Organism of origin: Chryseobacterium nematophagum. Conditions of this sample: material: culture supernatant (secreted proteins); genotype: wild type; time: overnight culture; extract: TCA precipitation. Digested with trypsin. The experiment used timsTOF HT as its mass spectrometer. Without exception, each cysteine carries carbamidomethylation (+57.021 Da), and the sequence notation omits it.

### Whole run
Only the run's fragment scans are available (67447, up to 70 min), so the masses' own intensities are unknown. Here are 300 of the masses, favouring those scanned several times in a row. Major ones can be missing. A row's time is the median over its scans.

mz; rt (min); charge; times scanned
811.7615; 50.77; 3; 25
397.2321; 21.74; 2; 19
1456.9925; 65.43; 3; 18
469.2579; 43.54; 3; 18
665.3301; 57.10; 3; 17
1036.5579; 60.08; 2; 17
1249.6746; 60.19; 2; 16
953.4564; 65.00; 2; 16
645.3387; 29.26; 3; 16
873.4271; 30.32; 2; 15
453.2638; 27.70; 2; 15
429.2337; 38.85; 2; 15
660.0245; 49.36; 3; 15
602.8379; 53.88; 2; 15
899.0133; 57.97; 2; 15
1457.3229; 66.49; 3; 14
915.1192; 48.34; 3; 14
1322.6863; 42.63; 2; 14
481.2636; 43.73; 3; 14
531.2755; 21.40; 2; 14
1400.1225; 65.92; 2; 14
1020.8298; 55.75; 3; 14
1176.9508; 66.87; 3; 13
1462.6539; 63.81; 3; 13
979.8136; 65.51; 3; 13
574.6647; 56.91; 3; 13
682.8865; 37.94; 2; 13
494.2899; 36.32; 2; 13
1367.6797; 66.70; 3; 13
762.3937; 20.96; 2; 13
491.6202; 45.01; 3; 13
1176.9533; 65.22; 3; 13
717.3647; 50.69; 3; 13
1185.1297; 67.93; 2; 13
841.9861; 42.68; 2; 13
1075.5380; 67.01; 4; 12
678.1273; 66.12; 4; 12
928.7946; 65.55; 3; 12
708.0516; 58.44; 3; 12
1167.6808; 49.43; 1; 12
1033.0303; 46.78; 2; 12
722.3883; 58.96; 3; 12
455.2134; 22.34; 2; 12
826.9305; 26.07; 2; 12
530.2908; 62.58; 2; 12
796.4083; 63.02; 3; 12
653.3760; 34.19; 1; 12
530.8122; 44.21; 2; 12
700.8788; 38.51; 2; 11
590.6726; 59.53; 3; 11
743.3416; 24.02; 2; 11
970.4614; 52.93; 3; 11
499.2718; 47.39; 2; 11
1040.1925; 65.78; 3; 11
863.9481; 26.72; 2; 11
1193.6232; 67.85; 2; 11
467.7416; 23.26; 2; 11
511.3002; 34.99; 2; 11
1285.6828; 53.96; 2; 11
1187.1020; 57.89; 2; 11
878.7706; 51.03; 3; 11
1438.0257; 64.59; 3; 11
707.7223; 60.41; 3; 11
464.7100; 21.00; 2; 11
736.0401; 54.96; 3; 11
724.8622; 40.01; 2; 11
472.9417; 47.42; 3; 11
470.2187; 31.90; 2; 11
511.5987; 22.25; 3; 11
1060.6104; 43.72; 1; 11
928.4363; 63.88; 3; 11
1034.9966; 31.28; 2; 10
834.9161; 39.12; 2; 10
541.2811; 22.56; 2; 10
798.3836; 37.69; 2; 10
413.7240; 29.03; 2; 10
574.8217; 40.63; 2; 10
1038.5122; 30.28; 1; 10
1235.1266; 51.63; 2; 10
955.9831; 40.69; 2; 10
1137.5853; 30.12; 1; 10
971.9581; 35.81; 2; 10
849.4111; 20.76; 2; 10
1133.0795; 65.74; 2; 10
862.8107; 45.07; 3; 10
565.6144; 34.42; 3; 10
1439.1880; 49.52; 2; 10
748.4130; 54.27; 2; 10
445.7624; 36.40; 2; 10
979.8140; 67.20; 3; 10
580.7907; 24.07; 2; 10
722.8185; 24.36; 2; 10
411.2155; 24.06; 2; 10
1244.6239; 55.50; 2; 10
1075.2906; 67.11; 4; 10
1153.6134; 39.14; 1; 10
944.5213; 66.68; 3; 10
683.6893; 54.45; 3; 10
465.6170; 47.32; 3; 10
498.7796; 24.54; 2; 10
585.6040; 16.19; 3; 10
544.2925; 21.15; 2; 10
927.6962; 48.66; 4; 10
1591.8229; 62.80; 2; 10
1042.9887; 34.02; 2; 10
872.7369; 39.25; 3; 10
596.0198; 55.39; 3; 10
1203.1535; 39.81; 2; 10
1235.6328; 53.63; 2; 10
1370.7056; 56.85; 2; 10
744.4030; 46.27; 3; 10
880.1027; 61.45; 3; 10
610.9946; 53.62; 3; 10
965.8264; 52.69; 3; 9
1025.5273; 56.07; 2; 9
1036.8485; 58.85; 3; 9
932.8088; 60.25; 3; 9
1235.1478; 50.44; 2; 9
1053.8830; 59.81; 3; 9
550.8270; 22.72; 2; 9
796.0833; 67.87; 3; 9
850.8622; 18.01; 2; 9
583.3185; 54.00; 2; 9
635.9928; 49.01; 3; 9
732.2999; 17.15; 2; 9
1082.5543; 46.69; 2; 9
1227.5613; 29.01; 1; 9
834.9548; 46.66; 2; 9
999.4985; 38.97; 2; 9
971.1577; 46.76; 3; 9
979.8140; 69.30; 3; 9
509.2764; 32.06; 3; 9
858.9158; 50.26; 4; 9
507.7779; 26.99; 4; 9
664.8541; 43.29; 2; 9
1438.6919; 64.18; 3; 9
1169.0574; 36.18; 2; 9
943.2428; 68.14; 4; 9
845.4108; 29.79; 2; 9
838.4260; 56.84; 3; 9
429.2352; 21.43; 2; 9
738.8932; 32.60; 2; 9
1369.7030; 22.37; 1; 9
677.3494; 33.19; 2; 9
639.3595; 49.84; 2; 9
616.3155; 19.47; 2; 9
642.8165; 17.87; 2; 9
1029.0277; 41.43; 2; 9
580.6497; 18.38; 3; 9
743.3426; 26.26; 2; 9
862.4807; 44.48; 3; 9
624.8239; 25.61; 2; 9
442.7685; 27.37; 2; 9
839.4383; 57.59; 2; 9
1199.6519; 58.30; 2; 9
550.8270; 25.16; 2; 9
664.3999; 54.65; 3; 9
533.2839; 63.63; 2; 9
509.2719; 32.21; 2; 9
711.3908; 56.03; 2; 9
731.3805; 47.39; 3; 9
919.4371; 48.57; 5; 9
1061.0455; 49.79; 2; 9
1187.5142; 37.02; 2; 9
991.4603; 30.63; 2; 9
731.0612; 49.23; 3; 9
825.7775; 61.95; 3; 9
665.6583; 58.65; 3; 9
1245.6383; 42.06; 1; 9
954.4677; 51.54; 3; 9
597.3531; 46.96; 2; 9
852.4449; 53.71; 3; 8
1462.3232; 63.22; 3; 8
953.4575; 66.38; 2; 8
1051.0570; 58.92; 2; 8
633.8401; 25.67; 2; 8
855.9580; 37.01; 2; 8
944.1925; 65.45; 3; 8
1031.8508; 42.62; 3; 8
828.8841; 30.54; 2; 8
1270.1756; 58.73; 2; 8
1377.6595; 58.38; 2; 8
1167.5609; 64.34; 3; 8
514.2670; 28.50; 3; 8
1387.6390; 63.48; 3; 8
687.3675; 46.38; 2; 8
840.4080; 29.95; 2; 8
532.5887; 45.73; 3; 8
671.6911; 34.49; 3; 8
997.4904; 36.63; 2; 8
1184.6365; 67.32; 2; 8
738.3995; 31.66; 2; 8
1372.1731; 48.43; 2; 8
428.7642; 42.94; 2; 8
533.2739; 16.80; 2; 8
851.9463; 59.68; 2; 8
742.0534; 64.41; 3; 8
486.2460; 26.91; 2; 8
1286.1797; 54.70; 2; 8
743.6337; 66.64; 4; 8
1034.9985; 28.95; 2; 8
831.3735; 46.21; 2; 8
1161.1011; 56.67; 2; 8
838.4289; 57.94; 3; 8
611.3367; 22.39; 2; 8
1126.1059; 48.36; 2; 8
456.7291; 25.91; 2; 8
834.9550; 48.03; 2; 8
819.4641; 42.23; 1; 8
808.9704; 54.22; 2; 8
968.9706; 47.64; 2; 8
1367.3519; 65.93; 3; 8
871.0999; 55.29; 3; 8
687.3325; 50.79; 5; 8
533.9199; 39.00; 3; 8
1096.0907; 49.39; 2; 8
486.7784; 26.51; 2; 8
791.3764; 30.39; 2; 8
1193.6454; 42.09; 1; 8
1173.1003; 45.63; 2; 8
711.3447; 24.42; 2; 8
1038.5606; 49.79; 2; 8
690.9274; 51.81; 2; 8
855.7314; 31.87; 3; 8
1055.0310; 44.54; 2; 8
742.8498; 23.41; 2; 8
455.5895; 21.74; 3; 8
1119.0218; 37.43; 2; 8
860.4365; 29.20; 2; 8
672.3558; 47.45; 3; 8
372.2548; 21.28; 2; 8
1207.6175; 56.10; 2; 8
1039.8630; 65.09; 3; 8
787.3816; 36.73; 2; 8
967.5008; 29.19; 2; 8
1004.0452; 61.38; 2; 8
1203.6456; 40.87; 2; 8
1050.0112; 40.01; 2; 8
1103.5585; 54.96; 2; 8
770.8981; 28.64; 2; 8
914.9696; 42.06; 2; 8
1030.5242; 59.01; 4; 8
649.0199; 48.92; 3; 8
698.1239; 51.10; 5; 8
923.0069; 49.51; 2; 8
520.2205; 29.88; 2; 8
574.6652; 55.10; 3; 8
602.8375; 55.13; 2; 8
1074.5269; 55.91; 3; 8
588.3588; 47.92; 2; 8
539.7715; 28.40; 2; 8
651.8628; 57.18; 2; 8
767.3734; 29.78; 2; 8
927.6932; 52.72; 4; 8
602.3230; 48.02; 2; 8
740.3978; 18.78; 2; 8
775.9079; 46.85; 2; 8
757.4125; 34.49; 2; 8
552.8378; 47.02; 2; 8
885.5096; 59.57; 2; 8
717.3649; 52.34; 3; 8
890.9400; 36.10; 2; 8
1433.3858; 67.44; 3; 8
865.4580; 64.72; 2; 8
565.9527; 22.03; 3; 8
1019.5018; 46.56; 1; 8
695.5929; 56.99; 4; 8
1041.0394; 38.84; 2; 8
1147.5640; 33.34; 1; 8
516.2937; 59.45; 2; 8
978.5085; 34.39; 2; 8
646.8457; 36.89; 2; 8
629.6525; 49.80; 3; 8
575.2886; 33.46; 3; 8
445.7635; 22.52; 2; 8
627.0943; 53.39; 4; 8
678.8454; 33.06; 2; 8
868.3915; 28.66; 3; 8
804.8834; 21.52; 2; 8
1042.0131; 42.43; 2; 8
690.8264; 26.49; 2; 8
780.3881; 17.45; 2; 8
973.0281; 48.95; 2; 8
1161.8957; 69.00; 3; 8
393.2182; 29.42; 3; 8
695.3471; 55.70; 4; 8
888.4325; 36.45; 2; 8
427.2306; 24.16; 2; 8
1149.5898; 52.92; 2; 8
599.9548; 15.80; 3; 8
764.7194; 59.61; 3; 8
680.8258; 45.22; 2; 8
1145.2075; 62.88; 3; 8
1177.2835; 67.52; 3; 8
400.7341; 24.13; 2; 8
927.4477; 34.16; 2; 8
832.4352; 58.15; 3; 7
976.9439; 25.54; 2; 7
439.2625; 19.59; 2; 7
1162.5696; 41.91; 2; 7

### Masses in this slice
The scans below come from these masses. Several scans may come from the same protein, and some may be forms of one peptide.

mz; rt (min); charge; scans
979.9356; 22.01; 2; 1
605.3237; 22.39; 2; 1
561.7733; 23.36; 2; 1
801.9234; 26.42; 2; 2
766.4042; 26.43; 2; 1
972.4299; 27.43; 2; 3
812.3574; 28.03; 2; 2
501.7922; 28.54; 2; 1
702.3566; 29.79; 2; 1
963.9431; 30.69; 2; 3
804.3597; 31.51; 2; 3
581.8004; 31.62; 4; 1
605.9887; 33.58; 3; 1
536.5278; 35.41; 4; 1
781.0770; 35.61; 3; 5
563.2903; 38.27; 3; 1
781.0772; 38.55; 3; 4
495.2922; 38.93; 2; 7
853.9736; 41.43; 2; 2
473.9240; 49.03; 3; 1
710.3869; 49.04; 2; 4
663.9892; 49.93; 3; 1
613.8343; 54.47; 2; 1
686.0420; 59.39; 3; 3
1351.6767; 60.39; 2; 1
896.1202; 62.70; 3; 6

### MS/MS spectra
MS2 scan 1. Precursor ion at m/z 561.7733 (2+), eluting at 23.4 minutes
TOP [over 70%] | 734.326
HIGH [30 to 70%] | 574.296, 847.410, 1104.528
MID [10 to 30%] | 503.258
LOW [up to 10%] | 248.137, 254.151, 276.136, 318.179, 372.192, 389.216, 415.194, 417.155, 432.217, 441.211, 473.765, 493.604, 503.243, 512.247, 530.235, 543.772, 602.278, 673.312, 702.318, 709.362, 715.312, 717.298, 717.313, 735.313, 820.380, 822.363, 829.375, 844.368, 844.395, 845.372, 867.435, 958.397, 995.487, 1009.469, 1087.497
Annotated peaks:
y3 +GNK	318.179
y4 +N	432.217
y5 +A	503.258
y6 +A	574.296
y7 +C	734.326
y8 +I	847.410
b2 +QF	276.136
b3 +I	389.216
y4-NH3	415.194
y7-NH3	717.298
b3-NH3	372.192
b5-H2O	602.278
b6-H2O	673.312
b8-H2O	844.368
b8-NH3	845.372
a2	248.137
int. CAAN	417.155
Interpretation: QFICAANGNK (prob. 99%)
Protein: Fibrobacter succinogenes major paralogous domain-containing protein (D1632_14015, A0A3M7LAZ6)

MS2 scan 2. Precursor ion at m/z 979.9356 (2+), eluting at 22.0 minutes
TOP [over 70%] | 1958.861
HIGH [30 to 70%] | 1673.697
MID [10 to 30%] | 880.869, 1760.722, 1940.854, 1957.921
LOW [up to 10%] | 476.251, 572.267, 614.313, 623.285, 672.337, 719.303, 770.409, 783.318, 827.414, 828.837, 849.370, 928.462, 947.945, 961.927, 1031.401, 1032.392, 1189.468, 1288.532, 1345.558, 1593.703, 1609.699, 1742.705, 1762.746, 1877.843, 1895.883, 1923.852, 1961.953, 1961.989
Annotated peaks:
y5	476.251
y6 +M(ox)	623.285
y7 +C	783.318
y9 +TM(ox)	1031.401
y11 +GT	1189.468
y12 +V	1288.532
y13 +G	1345.558
y17	1673.697
y18 +S	1760.722
y18^2	880.869
b7	614.313
b9 +GV	770.409
b10 +G	827.414
b11 +T	928.462
y17-CH4SO	1609.699
y17-NH3^2	828.837
y18-H2O	1742.705
precursor	1958.861
Interpretation: VVSPSGSGVGTTM(ox)CM(ox)GNGTK (prob. 99%)
Protein: Fibrobacter succinogenes major paralogous domain-containing protein (D1632_14015, A0A3M7LAZ6)

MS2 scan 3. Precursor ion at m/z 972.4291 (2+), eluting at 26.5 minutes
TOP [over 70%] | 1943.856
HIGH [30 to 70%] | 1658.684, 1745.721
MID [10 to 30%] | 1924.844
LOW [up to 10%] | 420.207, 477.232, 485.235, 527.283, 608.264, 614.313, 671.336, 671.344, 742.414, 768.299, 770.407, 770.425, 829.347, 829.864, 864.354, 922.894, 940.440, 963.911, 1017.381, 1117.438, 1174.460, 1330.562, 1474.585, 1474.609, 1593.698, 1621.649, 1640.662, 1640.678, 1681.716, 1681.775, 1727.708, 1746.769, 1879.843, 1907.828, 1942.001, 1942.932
Relative to scan 2, the neutral mass is about 15.01 Da lighter. Recurring here: that scan's b7 and b9. Moved by the same mass: that scan's y6 to 608.264, y7 to 768.299, y11 to 1174.460, y13 to 1330.562, y17 to 1658.684.
Annotated peaks:
y4	420.207
y5 +G	477.232
y6 +M	608.264
y7 +C	768.299
y10 +TTM(ox)	1117.438
y11 +G	1174.460
y13 +GV	1330.562
y15 +GS	1474.609
y17 +PS	1658.684
y18 +S	1745.721
y19^2 +V	922.894
b6	527.283
b7 +S	614.313
b8 +G	671.336
b9 +V	770.407
y17-H2O	1640.678
y18-CH4SO	1681.716
y18-H2O	1727.708
y18-H2O^2	864.354
b17-H2O	1621.649
a9	742.414
precursor-NH3^2	963.911
precursor	1943.856
int. PSGSGV	485.235
Interpretation: VVSPSGSGVGTTM(ox)CMGN(deam)GTK (prob. 95%)
Protein: Fibrobacter succinogenes major paralogous domain-containing protein (D1632_14015, A0A3M7LAZ6)

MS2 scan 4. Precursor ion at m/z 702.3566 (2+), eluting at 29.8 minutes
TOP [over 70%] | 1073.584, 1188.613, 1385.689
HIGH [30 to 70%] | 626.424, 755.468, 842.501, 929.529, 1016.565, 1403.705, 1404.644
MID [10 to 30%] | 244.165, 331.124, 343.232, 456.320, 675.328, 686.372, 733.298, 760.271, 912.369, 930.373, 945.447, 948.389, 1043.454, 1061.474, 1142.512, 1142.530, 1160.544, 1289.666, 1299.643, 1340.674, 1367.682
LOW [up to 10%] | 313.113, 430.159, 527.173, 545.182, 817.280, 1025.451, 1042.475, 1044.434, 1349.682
Annotated peaks:
y2 +PK	244.165
y3 +V	343.232
y4 +I	456.320
y6 +GI	626.424
y7 +E	755.468
y8 +S	842.501
y9 +S	929.529
y10 +S	1016.565
y11 +G	1073.584
y12 +D	1188.613
y13 +T	1289.666
b3 +NTD	331.124
b10	948.389
b11 +I	1061.474
b12 +V	1160.544
b3-H2O	313.113
b6-NH3	545.182
b8-H2O	760.271
b10-H2O	930.373
b11-H2O	1043.454
b11-NH3	1044.434
b12-H2O	1142.530
precursor	1403.705
Interpretation: NTDGSSSEGIIVPK (prob. 99%)
Protein: Fibrobacter succinogenes major paralogous domain-containing protein (D1632_14015, A0A3M7LAZ6)

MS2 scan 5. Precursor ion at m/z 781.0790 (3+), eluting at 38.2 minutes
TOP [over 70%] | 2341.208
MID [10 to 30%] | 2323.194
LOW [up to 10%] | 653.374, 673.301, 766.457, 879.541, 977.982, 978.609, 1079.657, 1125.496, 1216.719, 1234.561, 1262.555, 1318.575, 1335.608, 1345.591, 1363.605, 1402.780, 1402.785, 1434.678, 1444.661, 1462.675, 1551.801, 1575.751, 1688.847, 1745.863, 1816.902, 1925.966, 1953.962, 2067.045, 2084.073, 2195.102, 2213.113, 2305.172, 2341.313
Annotated peaks:
b15	1816.902
b16 +H	1953.962
b17 +I	2067.045
b18 +Q	2195.102
a16	1925.966
precursor	2341.208
Interpretation: QTVDHITLDFDQFKKHIQK (prob. 65%)
Protein: Nuclear transport factor 2 family protein (D1631_05850, A0A3M7TDX1), if the peptide is right

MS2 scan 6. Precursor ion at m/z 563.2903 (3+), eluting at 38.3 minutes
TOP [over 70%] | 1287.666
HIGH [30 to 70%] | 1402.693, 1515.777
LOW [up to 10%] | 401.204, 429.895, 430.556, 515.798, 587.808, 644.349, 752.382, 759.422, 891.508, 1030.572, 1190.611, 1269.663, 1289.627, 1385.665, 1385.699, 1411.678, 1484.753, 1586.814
Annotated peaks:
y9	1030.572
y9^2	515.798
y10 +C	1190.611
y11 +P	1287.666
y12 +D	1402.693
y13 +I	1515.777
y14 +A	1586.814
b4	401.204
y11-H2O	1269.663
y12-NH3	1385.665
Interpretation: TAIDPCPSGFRLPTR (prob. 90%)
Protein: Fibrobacter succinogenes major paralogous domain-containing protein (D1632_14015, A0A3M7LAZ6)

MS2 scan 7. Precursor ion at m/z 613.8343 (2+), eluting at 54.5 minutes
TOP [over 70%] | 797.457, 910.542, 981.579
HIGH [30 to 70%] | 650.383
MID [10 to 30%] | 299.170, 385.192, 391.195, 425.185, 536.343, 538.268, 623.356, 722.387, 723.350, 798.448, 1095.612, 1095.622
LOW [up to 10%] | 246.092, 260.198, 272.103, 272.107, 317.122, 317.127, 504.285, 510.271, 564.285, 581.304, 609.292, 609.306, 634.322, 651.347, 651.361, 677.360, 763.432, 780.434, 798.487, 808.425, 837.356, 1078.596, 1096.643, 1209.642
Annotated peaks:
y2 +LK	260.198
y4 +YL	536.343
y5 +N	650.383
y6 +F	797.457
y7 +L	910.542
y8 +A	981.579
y9 +N	1095.622
b2 +MN	246.092
b3 +A	317.127
y6-NH3	780.434
y9-NH3	1078.596
b7-NH3	837.356
int. NAL	299.170
int. FNY	425.185
int. NYLL	504.285
int. LFNY	538.268
Interpretation: MNALFNYLLK (prob. 99%)
Protein: Phenylacetate-CoA oxygenase subunit PaaI (paaI, A0A3M7LE12)

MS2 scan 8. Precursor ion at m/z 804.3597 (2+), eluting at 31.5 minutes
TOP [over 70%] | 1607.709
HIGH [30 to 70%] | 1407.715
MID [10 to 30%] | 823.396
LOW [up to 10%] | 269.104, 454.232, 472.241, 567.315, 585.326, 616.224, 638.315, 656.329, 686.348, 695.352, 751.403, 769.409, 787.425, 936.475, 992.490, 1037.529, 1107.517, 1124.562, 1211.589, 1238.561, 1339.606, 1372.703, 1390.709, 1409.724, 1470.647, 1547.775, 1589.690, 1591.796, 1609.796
Annotated peaks:
y10	992.490
y11 +D	1107.517
y12 +M	1238.561
y13 +T	1339.606
y14 +M	1470.647
b2 +HM	269.104
b5 +TMD	616.224
precursor	1607.709
Interpretation: HMTMDGNNLGFTGGR (prob. 90%)
Protein: Fibrobacter succinogenes major paralogous domain-containing protein (D1632_14015, A0A3M7LAZ6)

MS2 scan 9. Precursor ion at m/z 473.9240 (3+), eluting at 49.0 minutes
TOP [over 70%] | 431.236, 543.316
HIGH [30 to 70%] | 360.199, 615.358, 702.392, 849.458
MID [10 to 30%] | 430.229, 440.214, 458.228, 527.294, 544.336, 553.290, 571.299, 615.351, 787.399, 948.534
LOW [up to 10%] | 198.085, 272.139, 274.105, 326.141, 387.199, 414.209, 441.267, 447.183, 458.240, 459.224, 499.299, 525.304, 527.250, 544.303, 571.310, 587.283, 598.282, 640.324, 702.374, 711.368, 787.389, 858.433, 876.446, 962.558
Annotated peaks:
y3 +ANR	360.199
y4 +A	431.236
y6 +AI	615.358
y7 +S	702.392
y8 +F	849.458
b5	458.228
b6 +L	571.310
b9 +FSA	876.446
y2-NH3	272.139
y4-NH3	414.209
y5-NH3	527.294
b5-H2O	440.214
b8-H2O	787.399
b9-H2O	858.433
a5	430.229
a6	543.316
int. TGD	274.105
Interpretation: LTGDALFSAIAANR (prob. 99%)
Protein: Fibrobacter succinogenes major paralogous domain-containing protein (D1632_14015, A0A3M7LAZ6)

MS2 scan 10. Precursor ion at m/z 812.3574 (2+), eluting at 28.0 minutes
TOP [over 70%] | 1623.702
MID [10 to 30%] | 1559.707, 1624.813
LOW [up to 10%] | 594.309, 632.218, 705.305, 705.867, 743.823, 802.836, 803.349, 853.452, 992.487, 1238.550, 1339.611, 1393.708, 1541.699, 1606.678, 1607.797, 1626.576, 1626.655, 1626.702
Compared with scan 8, this peptide measures about 16.00 Da heavier. Shared peaks include scan 8's y10, y12 and y13. Moved by the same mass: scan 8's b5 to 632.218.
Annotated peaks:
y6	594.309
y10	992.487
y12 +MD	1238.550
y13 +T	1339.611
y14^2 +M(ox)	743.823
b5	632.218
precursor-H2O^2	803.349
precursor	1623.702
Interpretation: HM(ox)TMDGNNLGFTGGR (prob. 90%)
Protein: Fibrobacter succinogenes major paralogous domain-containing protein (D1632_14015, A0A3M7LAZ6)

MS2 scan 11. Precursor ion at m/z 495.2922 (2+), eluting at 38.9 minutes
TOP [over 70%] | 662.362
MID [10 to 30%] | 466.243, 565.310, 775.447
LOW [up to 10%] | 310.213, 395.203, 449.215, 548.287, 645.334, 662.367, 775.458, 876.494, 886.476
Annotated peaks:
y3 +GYR	395.203
y4 +A	466.243
y5 +V	565.310
y6 +P	662.362
y7 +L	775.447
y8 +T	876.494
y4-NH3	449.215
y5-NH3	548.287
y6-NH3	645.334
b3-H2O	310.213
Interpretation: LTLPVAGYR (prob. 99%)
Protein: Fibrobacter succinogenes major paralogous domain-containing protein (D1632_14015, A0A3M7LAZ6)

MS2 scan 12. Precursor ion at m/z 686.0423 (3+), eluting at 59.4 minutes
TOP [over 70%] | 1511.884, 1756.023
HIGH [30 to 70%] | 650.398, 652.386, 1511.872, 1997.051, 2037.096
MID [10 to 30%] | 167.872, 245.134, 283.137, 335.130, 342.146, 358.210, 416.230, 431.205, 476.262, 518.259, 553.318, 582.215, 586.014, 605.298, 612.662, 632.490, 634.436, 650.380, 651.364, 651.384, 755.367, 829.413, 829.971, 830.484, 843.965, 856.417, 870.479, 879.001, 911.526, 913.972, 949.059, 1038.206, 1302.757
Annotated peaks:
y5	650.380
y9^2	553.318
y11^2 +PV	651.384
y13 +PL	1511.884
y14^2 +F	829.971
y15 +P	1756.023
b7	755.367
int. FPL	358.210
Interpretation: ADNPFPLPVDQIVFDKLK (prob. 90%)
Protein: NUDIX hydrolase (D1632_09770, A0A3M7LAW0)

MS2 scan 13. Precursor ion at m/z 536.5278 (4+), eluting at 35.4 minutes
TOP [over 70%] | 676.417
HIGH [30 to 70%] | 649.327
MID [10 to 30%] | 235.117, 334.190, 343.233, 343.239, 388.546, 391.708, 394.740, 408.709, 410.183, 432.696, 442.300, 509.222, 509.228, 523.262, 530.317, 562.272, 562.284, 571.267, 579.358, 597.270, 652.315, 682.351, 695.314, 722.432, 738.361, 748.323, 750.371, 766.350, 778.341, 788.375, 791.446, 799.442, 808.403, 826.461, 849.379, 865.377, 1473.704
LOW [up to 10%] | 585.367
Annotated peaks:
y3 +PVK	343.233
y4 +V	442.300
y5 +H	579.358
y6 +P	676.417
y7 +D	791.446
b6	695.314
b7 +L	808.403
Interpretation: VWASHNLGADTSLDPHVPVK (prob. 90%)
Protein: Fibrobacter succinogenes major paralogous domain-containing protein (D1632_14015, A0A3M7LAZ6)

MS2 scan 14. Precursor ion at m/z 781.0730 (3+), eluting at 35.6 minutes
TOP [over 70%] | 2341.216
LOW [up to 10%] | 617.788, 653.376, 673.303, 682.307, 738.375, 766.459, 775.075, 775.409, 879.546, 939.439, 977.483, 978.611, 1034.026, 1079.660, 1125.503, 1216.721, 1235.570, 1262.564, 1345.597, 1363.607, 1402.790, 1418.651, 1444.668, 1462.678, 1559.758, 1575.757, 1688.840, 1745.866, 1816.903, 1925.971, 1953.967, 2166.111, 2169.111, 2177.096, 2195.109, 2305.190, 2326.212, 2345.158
Annotated peaks:
b15	1816.903
b16 +H	1953.967
b16^2	977.483
b17^2 +I	1034.026
b18 +Q	2195.109
b18-H2O	2177.096
a16	1925.971
precursor-H2O^3	775.075
precursor-NH3^3	775.409
precursor	2341.216
Interpretation: QTVDHITLDFDQFKKHIQK (prob. 60%)
Protein: Nuclear transport factor 2 family protein (D1631_05850, A0A3M7TDX1), if the peptide is right

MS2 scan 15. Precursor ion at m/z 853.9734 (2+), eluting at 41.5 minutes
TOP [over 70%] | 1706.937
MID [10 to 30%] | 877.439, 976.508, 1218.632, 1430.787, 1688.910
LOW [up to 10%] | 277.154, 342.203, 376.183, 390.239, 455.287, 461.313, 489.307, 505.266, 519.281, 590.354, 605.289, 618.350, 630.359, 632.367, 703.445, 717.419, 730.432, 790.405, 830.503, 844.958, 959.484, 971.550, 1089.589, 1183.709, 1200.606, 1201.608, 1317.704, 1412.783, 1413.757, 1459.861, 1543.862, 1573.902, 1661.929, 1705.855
Annotated peaks:
y4	505.266
y5 +I	618.350
y6 +V	717.419
y7 +C	877.439
b7	830.503
b9 +CV	1089.589
precursor-H2O^2	844.958
precursor	1706.937
Interpretation: INIRVYACVIKDN(deam)K (prob. 35%); alternatively INIRVYACVIDKN(deam)K (prob. 10%)
The peaks leave doubt about the order of one residue pair.
Protein: NUDIX hydrolase (D1632_09770, A0A3M7LAW0), if the peptide is right

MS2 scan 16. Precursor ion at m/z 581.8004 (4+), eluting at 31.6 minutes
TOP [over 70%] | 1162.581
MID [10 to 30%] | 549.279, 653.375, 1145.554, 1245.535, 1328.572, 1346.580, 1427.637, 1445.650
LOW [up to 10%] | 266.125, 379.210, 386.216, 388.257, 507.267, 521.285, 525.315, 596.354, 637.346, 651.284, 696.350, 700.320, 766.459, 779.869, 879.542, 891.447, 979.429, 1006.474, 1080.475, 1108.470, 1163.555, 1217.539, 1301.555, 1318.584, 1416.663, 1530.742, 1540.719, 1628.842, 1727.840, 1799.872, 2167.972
Annotated peaks:
y3 +IQK	388.257
y4 +H	525.315
b8	891.447
b9 +D	1006.474
b15	1799.872
Interpretation: (pyro)-QTVDHITLDFDQFKKHIQK (prob. 60%)
Protein: Nuclear transport factor 2 family protein (D1631_05850, A0A3M7TDX1), if the peptide is right

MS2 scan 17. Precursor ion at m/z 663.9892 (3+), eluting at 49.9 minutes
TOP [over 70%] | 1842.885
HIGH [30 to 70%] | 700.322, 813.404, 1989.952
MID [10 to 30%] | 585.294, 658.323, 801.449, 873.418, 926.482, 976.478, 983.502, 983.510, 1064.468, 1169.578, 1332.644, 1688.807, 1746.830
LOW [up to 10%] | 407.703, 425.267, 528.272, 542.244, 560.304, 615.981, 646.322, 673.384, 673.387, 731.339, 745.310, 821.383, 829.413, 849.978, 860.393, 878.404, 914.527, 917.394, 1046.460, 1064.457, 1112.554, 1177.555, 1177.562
Annotated peaks:
y3 +LHR	425.267
y4 +C	585.294
y5 +D	700.322
y6 +L	813.404
y7 +L	926.482
y8 +G	983.510
y9 +E	1112.554
y10 +G	1169.578
y11 +Y	1332.644
y12^2 +E	731.339
y15 +GGL	1688.807
y16^2 +G	873.418
y17 +P	1842.885
b7	658.323
b8 +Y	821.383
b9 +G	878.404
b11 +EG	1064.468
b12 +L	1177.555
b9-H2O	860.393
b11-H2O	1046.460
precursor	1989.952
Interpretation: FPGGGLEYGEGLLDCLHR (prob. 99%)
Protein: NUDIX hydrolase (D1632_09770, A0A3M7LAW0)

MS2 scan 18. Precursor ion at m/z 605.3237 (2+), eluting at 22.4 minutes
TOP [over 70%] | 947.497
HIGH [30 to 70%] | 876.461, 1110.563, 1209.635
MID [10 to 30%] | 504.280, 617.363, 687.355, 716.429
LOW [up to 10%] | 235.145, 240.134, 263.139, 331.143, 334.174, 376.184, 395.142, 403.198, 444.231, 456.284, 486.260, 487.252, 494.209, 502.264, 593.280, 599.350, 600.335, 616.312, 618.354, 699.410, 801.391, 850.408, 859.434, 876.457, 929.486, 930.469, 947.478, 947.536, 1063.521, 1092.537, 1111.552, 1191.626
Annotated peaks:
y3 +DNK	376.184
y4 +K	504.280
y5 +I	617.363
y6 +V	716.429
y7 +C	876.461
y8 +A	947.497
y9 +Y	1110.563
b2 +VY	263.139
b3 +A	334.174
b4 +C	494.209
b5 +V	593.280
b9	1063.521
y4-H2O	486.260
y4-NH3	487.252
y5-H2O	599.350
y5-NH3	600.335
y6-NH3	699.410
y7-NH3	859.434
y8-H2O	929.486
y8-NH3	930.469
y9-H2O	1092.537
a2	235.145
precursor	1209.635
int. ACV	331.143
int. YAC	395.142
int. ACVI	444.231
int. VIKD	456.284
Interpretation: VYACVIKDNK (prob. 99%)
Protein: NUDIX hydrolase (D1632_09770, A0A3M7LAW0)

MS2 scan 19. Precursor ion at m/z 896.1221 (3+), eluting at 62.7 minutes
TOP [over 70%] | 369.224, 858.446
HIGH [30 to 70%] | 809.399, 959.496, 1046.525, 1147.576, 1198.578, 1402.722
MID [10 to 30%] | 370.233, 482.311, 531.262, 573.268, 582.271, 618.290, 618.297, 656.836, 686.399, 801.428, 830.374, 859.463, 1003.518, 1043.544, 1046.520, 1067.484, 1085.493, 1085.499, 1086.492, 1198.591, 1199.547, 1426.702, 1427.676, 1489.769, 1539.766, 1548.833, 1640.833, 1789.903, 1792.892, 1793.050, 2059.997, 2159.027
Annotated peaks:
y3 +PPR	369.224
y4 +L	482.311
y6 +GF	686.399
y7 +D	801.428
y8 +G	858.446
y9 +T	959.496
y10 +S	1046.525
y11 +T	1147.576
b6	531.262
b7 +S	618.290
b9 +PD	830.374
b12 +PSA	1085.493
b13 +L	1198.578
b15 +LD	1426.702
b16 +L	1539.766
b17 +T	1640.833
b12-H2O	1067.484
b12 13C	1086.492
Interpretation: IGMGTASPDPSALLDLTSTGDGFLPPR (prob. 99%)
Protein: Fibrobacter succinogenes major paralogous domain-containing protein (D1632_14015, A0A3M7LAZ6)

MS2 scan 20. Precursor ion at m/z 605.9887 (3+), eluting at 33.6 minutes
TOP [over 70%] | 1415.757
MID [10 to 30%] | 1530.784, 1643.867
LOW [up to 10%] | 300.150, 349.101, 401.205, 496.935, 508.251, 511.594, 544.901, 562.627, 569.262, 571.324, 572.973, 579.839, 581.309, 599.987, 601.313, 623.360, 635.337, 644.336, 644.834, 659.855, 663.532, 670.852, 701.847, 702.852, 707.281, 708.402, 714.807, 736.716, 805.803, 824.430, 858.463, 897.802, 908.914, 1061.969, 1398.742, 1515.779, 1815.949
Against scan 6, the neutral mass is about 128.10 Da heavier. The peaks in common include that scan's b4. Shifted by that mass, divided by the ion's charge: that scan's y9^2 to 579.839 (y10^2 here), y11 to 1415.757 (y12 here), y12 to 1530.784 (y13 here), y13 to 1643.867 (y14 here).
Annotated peaks:
y10^2	579.839
y11^2 +C	659.855
y12 +P	1415.757
y13 +D	1530.784
y14 +I	1643.867
b4	401.205
y10-NH3^2	571.324
y12-NH3	1398.742
precursor-H2O^3	599.987
precursor	1815.949
Interpretation: TAIDPCPSGFRLPTRK (prob. 90%)
Protein: Fibrobacter succinogenes major paralogous domain-containing protein (D1632_14015, A0A3M7LAZ6)

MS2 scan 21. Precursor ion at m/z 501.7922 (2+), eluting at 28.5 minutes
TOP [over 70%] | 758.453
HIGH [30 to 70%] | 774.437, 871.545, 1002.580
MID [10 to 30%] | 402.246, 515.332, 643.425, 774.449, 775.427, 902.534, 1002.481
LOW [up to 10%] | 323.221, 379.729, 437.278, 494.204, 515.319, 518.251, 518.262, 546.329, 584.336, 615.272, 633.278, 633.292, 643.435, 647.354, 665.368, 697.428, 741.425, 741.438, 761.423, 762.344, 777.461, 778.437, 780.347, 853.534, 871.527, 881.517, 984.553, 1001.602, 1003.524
Annotated peaks:
y3 +NIR	402.246
y4 +I	515.332
y5 +K	643.425
y6 +D	758.453
y6^2	379.729
y7 +I	871.545
y6-NH3	741.425
y7-H2O	853.534
precursor	1002.580
Interpretation: MIDKINIR (prob. 99%)
Protein: NUDIX hydrolase (D1632_09770, A0A3M7LAW0)

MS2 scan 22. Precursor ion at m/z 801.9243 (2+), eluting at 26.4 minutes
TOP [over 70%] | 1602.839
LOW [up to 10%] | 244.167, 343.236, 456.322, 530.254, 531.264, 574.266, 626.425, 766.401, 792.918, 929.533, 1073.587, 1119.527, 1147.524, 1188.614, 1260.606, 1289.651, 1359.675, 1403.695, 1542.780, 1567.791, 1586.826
Against scan 4, the neutral mass is about 199.14 Da heavier. The peaks in common include that scan's y2, y3, y4, y6, y9, y11, y12 and y13. Shifted by that mass: that scan's b3 to 530.254 (b5 here), b10 to 1147.524 (b12 here), b11 to 1260.606 (b13 here), b12 to 1359.675 (b14 here).
Annotated peaks:
y2 +PK	244.167
y3 +V	343.236
y4 +I	456.322
y6 +GI	626.425
y9 +SSE	929.533
y11 +GS	1073.587
y12 +D	1188.614
y13 +T	1289.651
y14 +N	1403.695
y15^2 +K	766.401
b5	530.254
b12	1147.524
b12^2	574.266
b13 +I	1260.606
b14 +V	1359.675
a12	1119.527
precursor-H2O^2	792.918
precursor	1602.839
Interpretation: AKNTDGSSSEGIIVPK (prob. 99%)
Protein: Fibrobacter succinogenes major paralogous domain-containing protein (D1632_14015, A0A3M7LAZ6)

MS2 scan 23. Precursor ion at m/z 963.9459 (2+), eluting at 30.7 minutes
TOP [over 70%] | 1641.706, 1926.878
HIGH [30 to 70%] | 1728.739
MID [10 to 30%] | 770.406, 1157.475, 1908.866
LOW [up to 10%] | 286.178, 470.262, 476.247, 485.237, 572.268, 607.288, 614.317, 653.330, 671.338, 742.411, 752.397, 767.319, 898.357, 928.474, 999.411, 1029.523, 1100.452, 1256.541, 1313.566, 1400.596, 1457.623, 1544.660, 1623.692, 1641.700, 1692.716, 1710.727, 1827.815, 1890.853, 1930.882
Compared with scan 2, the neutral mass is about 31.98 Da lighter. Shared peaks include that scan's b7, b9, b11 and y5. Shifted by that mass: that scan's y9 to 999.411, y11 to 1157.475, y12 to 1256.541, y13 to 1313.566, y17 to 1641.700.
Annotated peaks:
y5	476.247
y6 +M	607.288
y7 +C	767.319
y8 +M	898.357
y9 +T	999.411
y10 +T	1100.452
y11 +G	1157.475
y12 +V	1256.541
y13 +G	1313.566
y14 +S	1400.596
y15 +G	1457.623
y16 +S	1544.660
y17 +P	1641.700
y18 +S	1728.739
y19 +V	1827.815
b3 +VVS	286.178
b5 +PS	470.262
b7 +GS	614.317
b8 +G	671.338
b9 +V	770.406
b11 +GT	928.474
b12 +T	1029.523
y17-H2O	1623.692
y18-H2O	1710.727
b8-H2O	653.330
b9-H2O	752.397
a9	742.411
precursor	1926.878
int. PSGSGV	485.237
Interpretation: VVSPSGSGVGTTMCMGNGTK (prob. 99%)
Protein: Fibrobacter succinogenes major paralogous domain-containing protein (D1632_14015, A0A3M7LAZ6)

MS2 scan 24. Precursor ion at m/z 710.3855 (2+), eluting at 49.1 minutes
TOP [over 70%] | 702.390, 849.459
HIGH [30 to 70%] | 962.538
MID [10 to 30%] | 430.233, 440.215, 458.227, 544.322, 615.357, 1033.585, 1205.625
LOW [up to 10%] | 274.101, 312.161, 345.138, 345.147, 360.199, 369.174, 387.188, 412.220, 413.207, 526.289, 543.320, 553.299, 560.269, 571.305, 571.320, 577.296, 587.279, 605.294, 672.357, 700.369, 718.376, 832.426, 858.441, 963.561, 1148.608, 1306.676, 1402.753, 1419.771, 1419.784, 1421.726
The same neutral mass as scan 9, in a different charge state and at about the same time. Recurring here: that scan's b5, b6, y3, y6, y7 and y8.
Annotated peaks:
y3 +ANR	360.199
y5 +IA	544.322
y6 +A	615.357
y7 +S	702.390
y8 +F	849.459
y9 +L	962.538
y10 +A	1033.585
y11 +D	1148.608
y12 +G	1205.625
y13 +T	1306.676
b4	387.188
b5 +A	458.227
b6 +L	571.305
b7 +F	718.376
y8-NH3	832.426
b4-H2O	369.174
b5-H2O	440.215
b6-H2O	553.299
b7-H2O	700.369
b9-H2O	858.441
a5	430.233
int. TGDA	345.138
Interpretation: LTGDALFSAIAANR (prob. 99%)
Protein: Fibrobacter succinogenes major paralogous domain-containing protein (D1632_14015, A0A3M7LAZ6)

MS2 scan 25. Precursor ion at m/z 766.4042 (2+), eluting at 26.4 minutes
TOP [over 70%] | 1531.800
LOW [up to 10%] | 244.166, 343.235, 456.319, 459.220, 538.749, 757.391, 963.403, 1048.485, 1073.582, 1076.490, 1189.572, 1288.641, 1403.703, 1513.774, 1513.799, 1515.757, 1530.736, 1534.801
Compared with scan 22, the neutral mass is about 71.04 Da lighter. The peaks in common include that scan's y2, y3, y4, y11 and y14. Moved by the same mass, divided by the ion's charge: that scan's b5 to 459.220 (b4 here), b12 to 1076.490 (b11 here), b12^2 to 538.749 (b11^2 here), b13 to 1189.572 (b12 here), b14 to 1288.641 (b13 here).
Annotated peaks:
y2 +PK	244.166
y3 +V	343.235
y4 +I	456.319
y11	1073.582
y14 +NTD	1403.703
b4	459.220
b10	963.403
b11 +I	1076.490
b11^2	538.749
b12 +I	1189.572
b13 +V	1288.641
precursor-H2O^2	757.391
precursor	1531.800
Interpretation: KNTDGSSSEGIIVPK (prob. 90%)
Protein: Fibrobacter succinogenes major paralogous domain-containing protein (D1632_14015, A0A3M7LAZ6)

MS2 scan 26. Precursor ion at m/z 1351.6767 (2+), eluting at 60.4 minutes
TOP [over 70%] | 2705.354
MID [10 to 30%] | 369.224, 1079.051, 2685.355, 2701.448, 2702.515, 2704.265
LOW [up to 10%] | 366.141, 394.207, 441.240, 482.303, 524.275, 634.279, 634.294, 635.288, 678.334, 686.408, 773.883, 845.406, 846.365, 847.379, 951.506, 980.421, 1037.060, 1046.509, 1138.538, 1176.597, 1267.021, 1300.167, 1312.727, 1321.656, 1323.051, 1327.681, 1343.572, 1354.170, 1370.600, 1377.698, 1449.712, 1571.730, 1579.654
Compared with scan 19, the neutral mass is about 15.99 Da heavier. The peaks in common include scan 19's y3, y4, y6 and y10. Moved by the same mass: that scan's b7 to 634.294, b9 to 846.365.
Annotated peaks:
y3 +PPR	369.224
y4 +L	482.303
y6 +GF	686.408
y10	1046.509
b7	634.294
b9 +PD	846.365
b14	1327.681
Interpretation: IGM(ox)GTASPDPSALLDLTSTGDGFLPPR (prob. 90%)
Protein: Fibrobacter succinogenes major paralogous domain-containing protein (D1632_14015, A0A3M7LAZ6)

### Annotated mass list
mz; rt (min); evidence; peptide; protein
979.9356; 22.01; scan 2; VVSPSGSGVGTTM(ox)CM(ox)GNGTK; Fibrobacter succinogenes major paralogous domain-containing protein (A0A3M7LAZ6)
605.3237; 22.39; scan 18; VYACVIKDNK; NUDIX hydrolase (A0A3M7LAW0)
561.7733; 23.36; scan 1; QFICAANGNK; Fibrobacter succinogenes major paralogous domain-containing protein (A0A3M7LAZ6)
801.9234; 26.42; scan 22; AKNTDGSSSEGIIVPK; Fibrobacter succinogenes major paralogous domain-containing protein (A0A3M7LAZ6)
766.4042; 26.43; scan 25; KNTDGSSSEGIIVPK; Fibrobacter succinogenes major paralogous domain-containing protein (A0A3M7LAZ6)
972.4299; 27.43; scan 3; VVSPSGSGVGTTM(ox)CMGN(deam)GTK; Fibrobacter succinogenes major paralogous domain-containing protein (A0A3M7LAZ6)
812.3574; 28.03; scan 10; HM(ox)TMDGNNLGFTGGR; Fibrobacter succinogenes major paralogous domain-containing protein (A0A3M7LAZ6)
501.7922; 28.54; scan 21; MIDKINIR; NUDIX hydrolase (A0A3M7LAW0)
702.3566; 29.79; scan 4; NTDGSSSEGIIVPK; Fibrobacter succinogenes major paralogous domain-containing protein (A0A3M7LAZ6)
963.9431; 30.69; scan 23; VVSPSGSGVGTTMCMGNGTK; Fibrobacter succinogenes major paralogous domain-containing protein (A0A3M7LAZ6)
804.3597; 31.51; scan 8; HMTMDGNNLGFTGGR; Fibrobacter succinogenes major paralogous domain-containing protein (A0A3M7LAZ6)
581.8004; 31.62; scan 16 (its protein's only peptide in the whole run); (pyro)-QTVDHITLDFDQFKKHIQK (uncertain); Nuclear transport factor 2 family protein (A0A3M7TDX1), if the peptide is right (rests on one peptide)
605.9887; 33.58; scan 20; TAIDPCPSGFRLPTRK; Fibrobacter succinogenes major paralogous domain-containing protein (A0A3M7LAZ6)
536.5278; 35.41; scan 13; VWASHNLGADTSLDPHVPVK; Fibrobacter succinogenes major paralogous domain-containing protein (A0A3M7LAZ6)
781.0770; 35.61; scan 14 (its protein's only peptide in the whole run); QTVDHITLDFDQFKKHIQK (uncertain); Nuclear transport factor 2 family protein (A0A3M7TDX1), if the peptide is right (rests on one peptide)
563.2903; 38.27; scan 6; TAIDPCPSGFRLPTR; Fibrobacter succinogenes major paralogous domain-containing protein (A0A3M7LAZ6)
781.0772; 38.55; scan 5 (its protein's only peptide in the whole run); QTVDHITLDFDQFKKHIQK (uncertain); Nuclear transport factor 2 family protein (A0A3M7TDX1), if the peptide is right (rests on one peptide)
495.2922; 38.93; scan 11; LTLPVAGYR; Fibrobacter succinogenes major paralogous domain-containing protein (A0A3M7LAZ6)
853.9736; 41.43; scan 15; INIRVYACVIKDN(deam)K (only a guess); NUDIX hydrolase (A0A3M7LAW0), if the peptide is right
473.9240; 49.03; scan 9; LTGDALFSAIAANR; Fibrobacter succinogenes major paralogous domain-containing protein (A0A3M7LAZ6)
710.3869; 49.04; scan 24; LTGDALFSAIAANR; Fibrobacter succinogenes major paralogous domain-containing protein (A0A3M7LAZ6)
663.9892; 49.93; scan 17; FPGGGLEYGEGLLDCLHR; NUDIX hydrolase (A0A3M7LAW0)
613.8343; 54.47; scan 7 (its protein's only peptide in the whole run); MNALFNYLLK; paaI (rests on one peptide)
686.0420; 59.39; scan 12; ADNPFPLPVDQIVFDKLK; NUDIX hydrolase (A0A3M7LAW0)
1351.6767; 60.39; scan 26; IGM(ox)GTASPDPSALLDLTSTGDGFLPPR; Fibrobacter succinogenes major paralogous domain-containing protein (A0A3M7LAZ6)
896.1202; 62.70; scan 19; IGMGTASPDPSALLDLTSTGDGFLPPR; Fibrobacter succinogenes major paralogous domain-containing protein (A0A3M7LAZ6)

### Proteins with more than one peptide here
- Scans 1, 2, 3, 4, 6, 8, 9, 10, 11, 13, 19, 20, 22, 23, 24, 25 and 26: 12 peptides of Fibrobacter succinogenes major paralogous domain-containing protein (D1632_14015, A0A3M7LAZ6). These scans cover residues 35-64, 128-169, 422-461, 510-525 and 554-572 of its 628 residues.
- Scans 12, 17, 18 and 21: 4 peptides of NUDIX hydrolase (D1632_09770, A0A3M7LAW0). These scans cover residues 1-18, 34-51 and 117-134 of its 138 residues. Scan 15 may belong here too.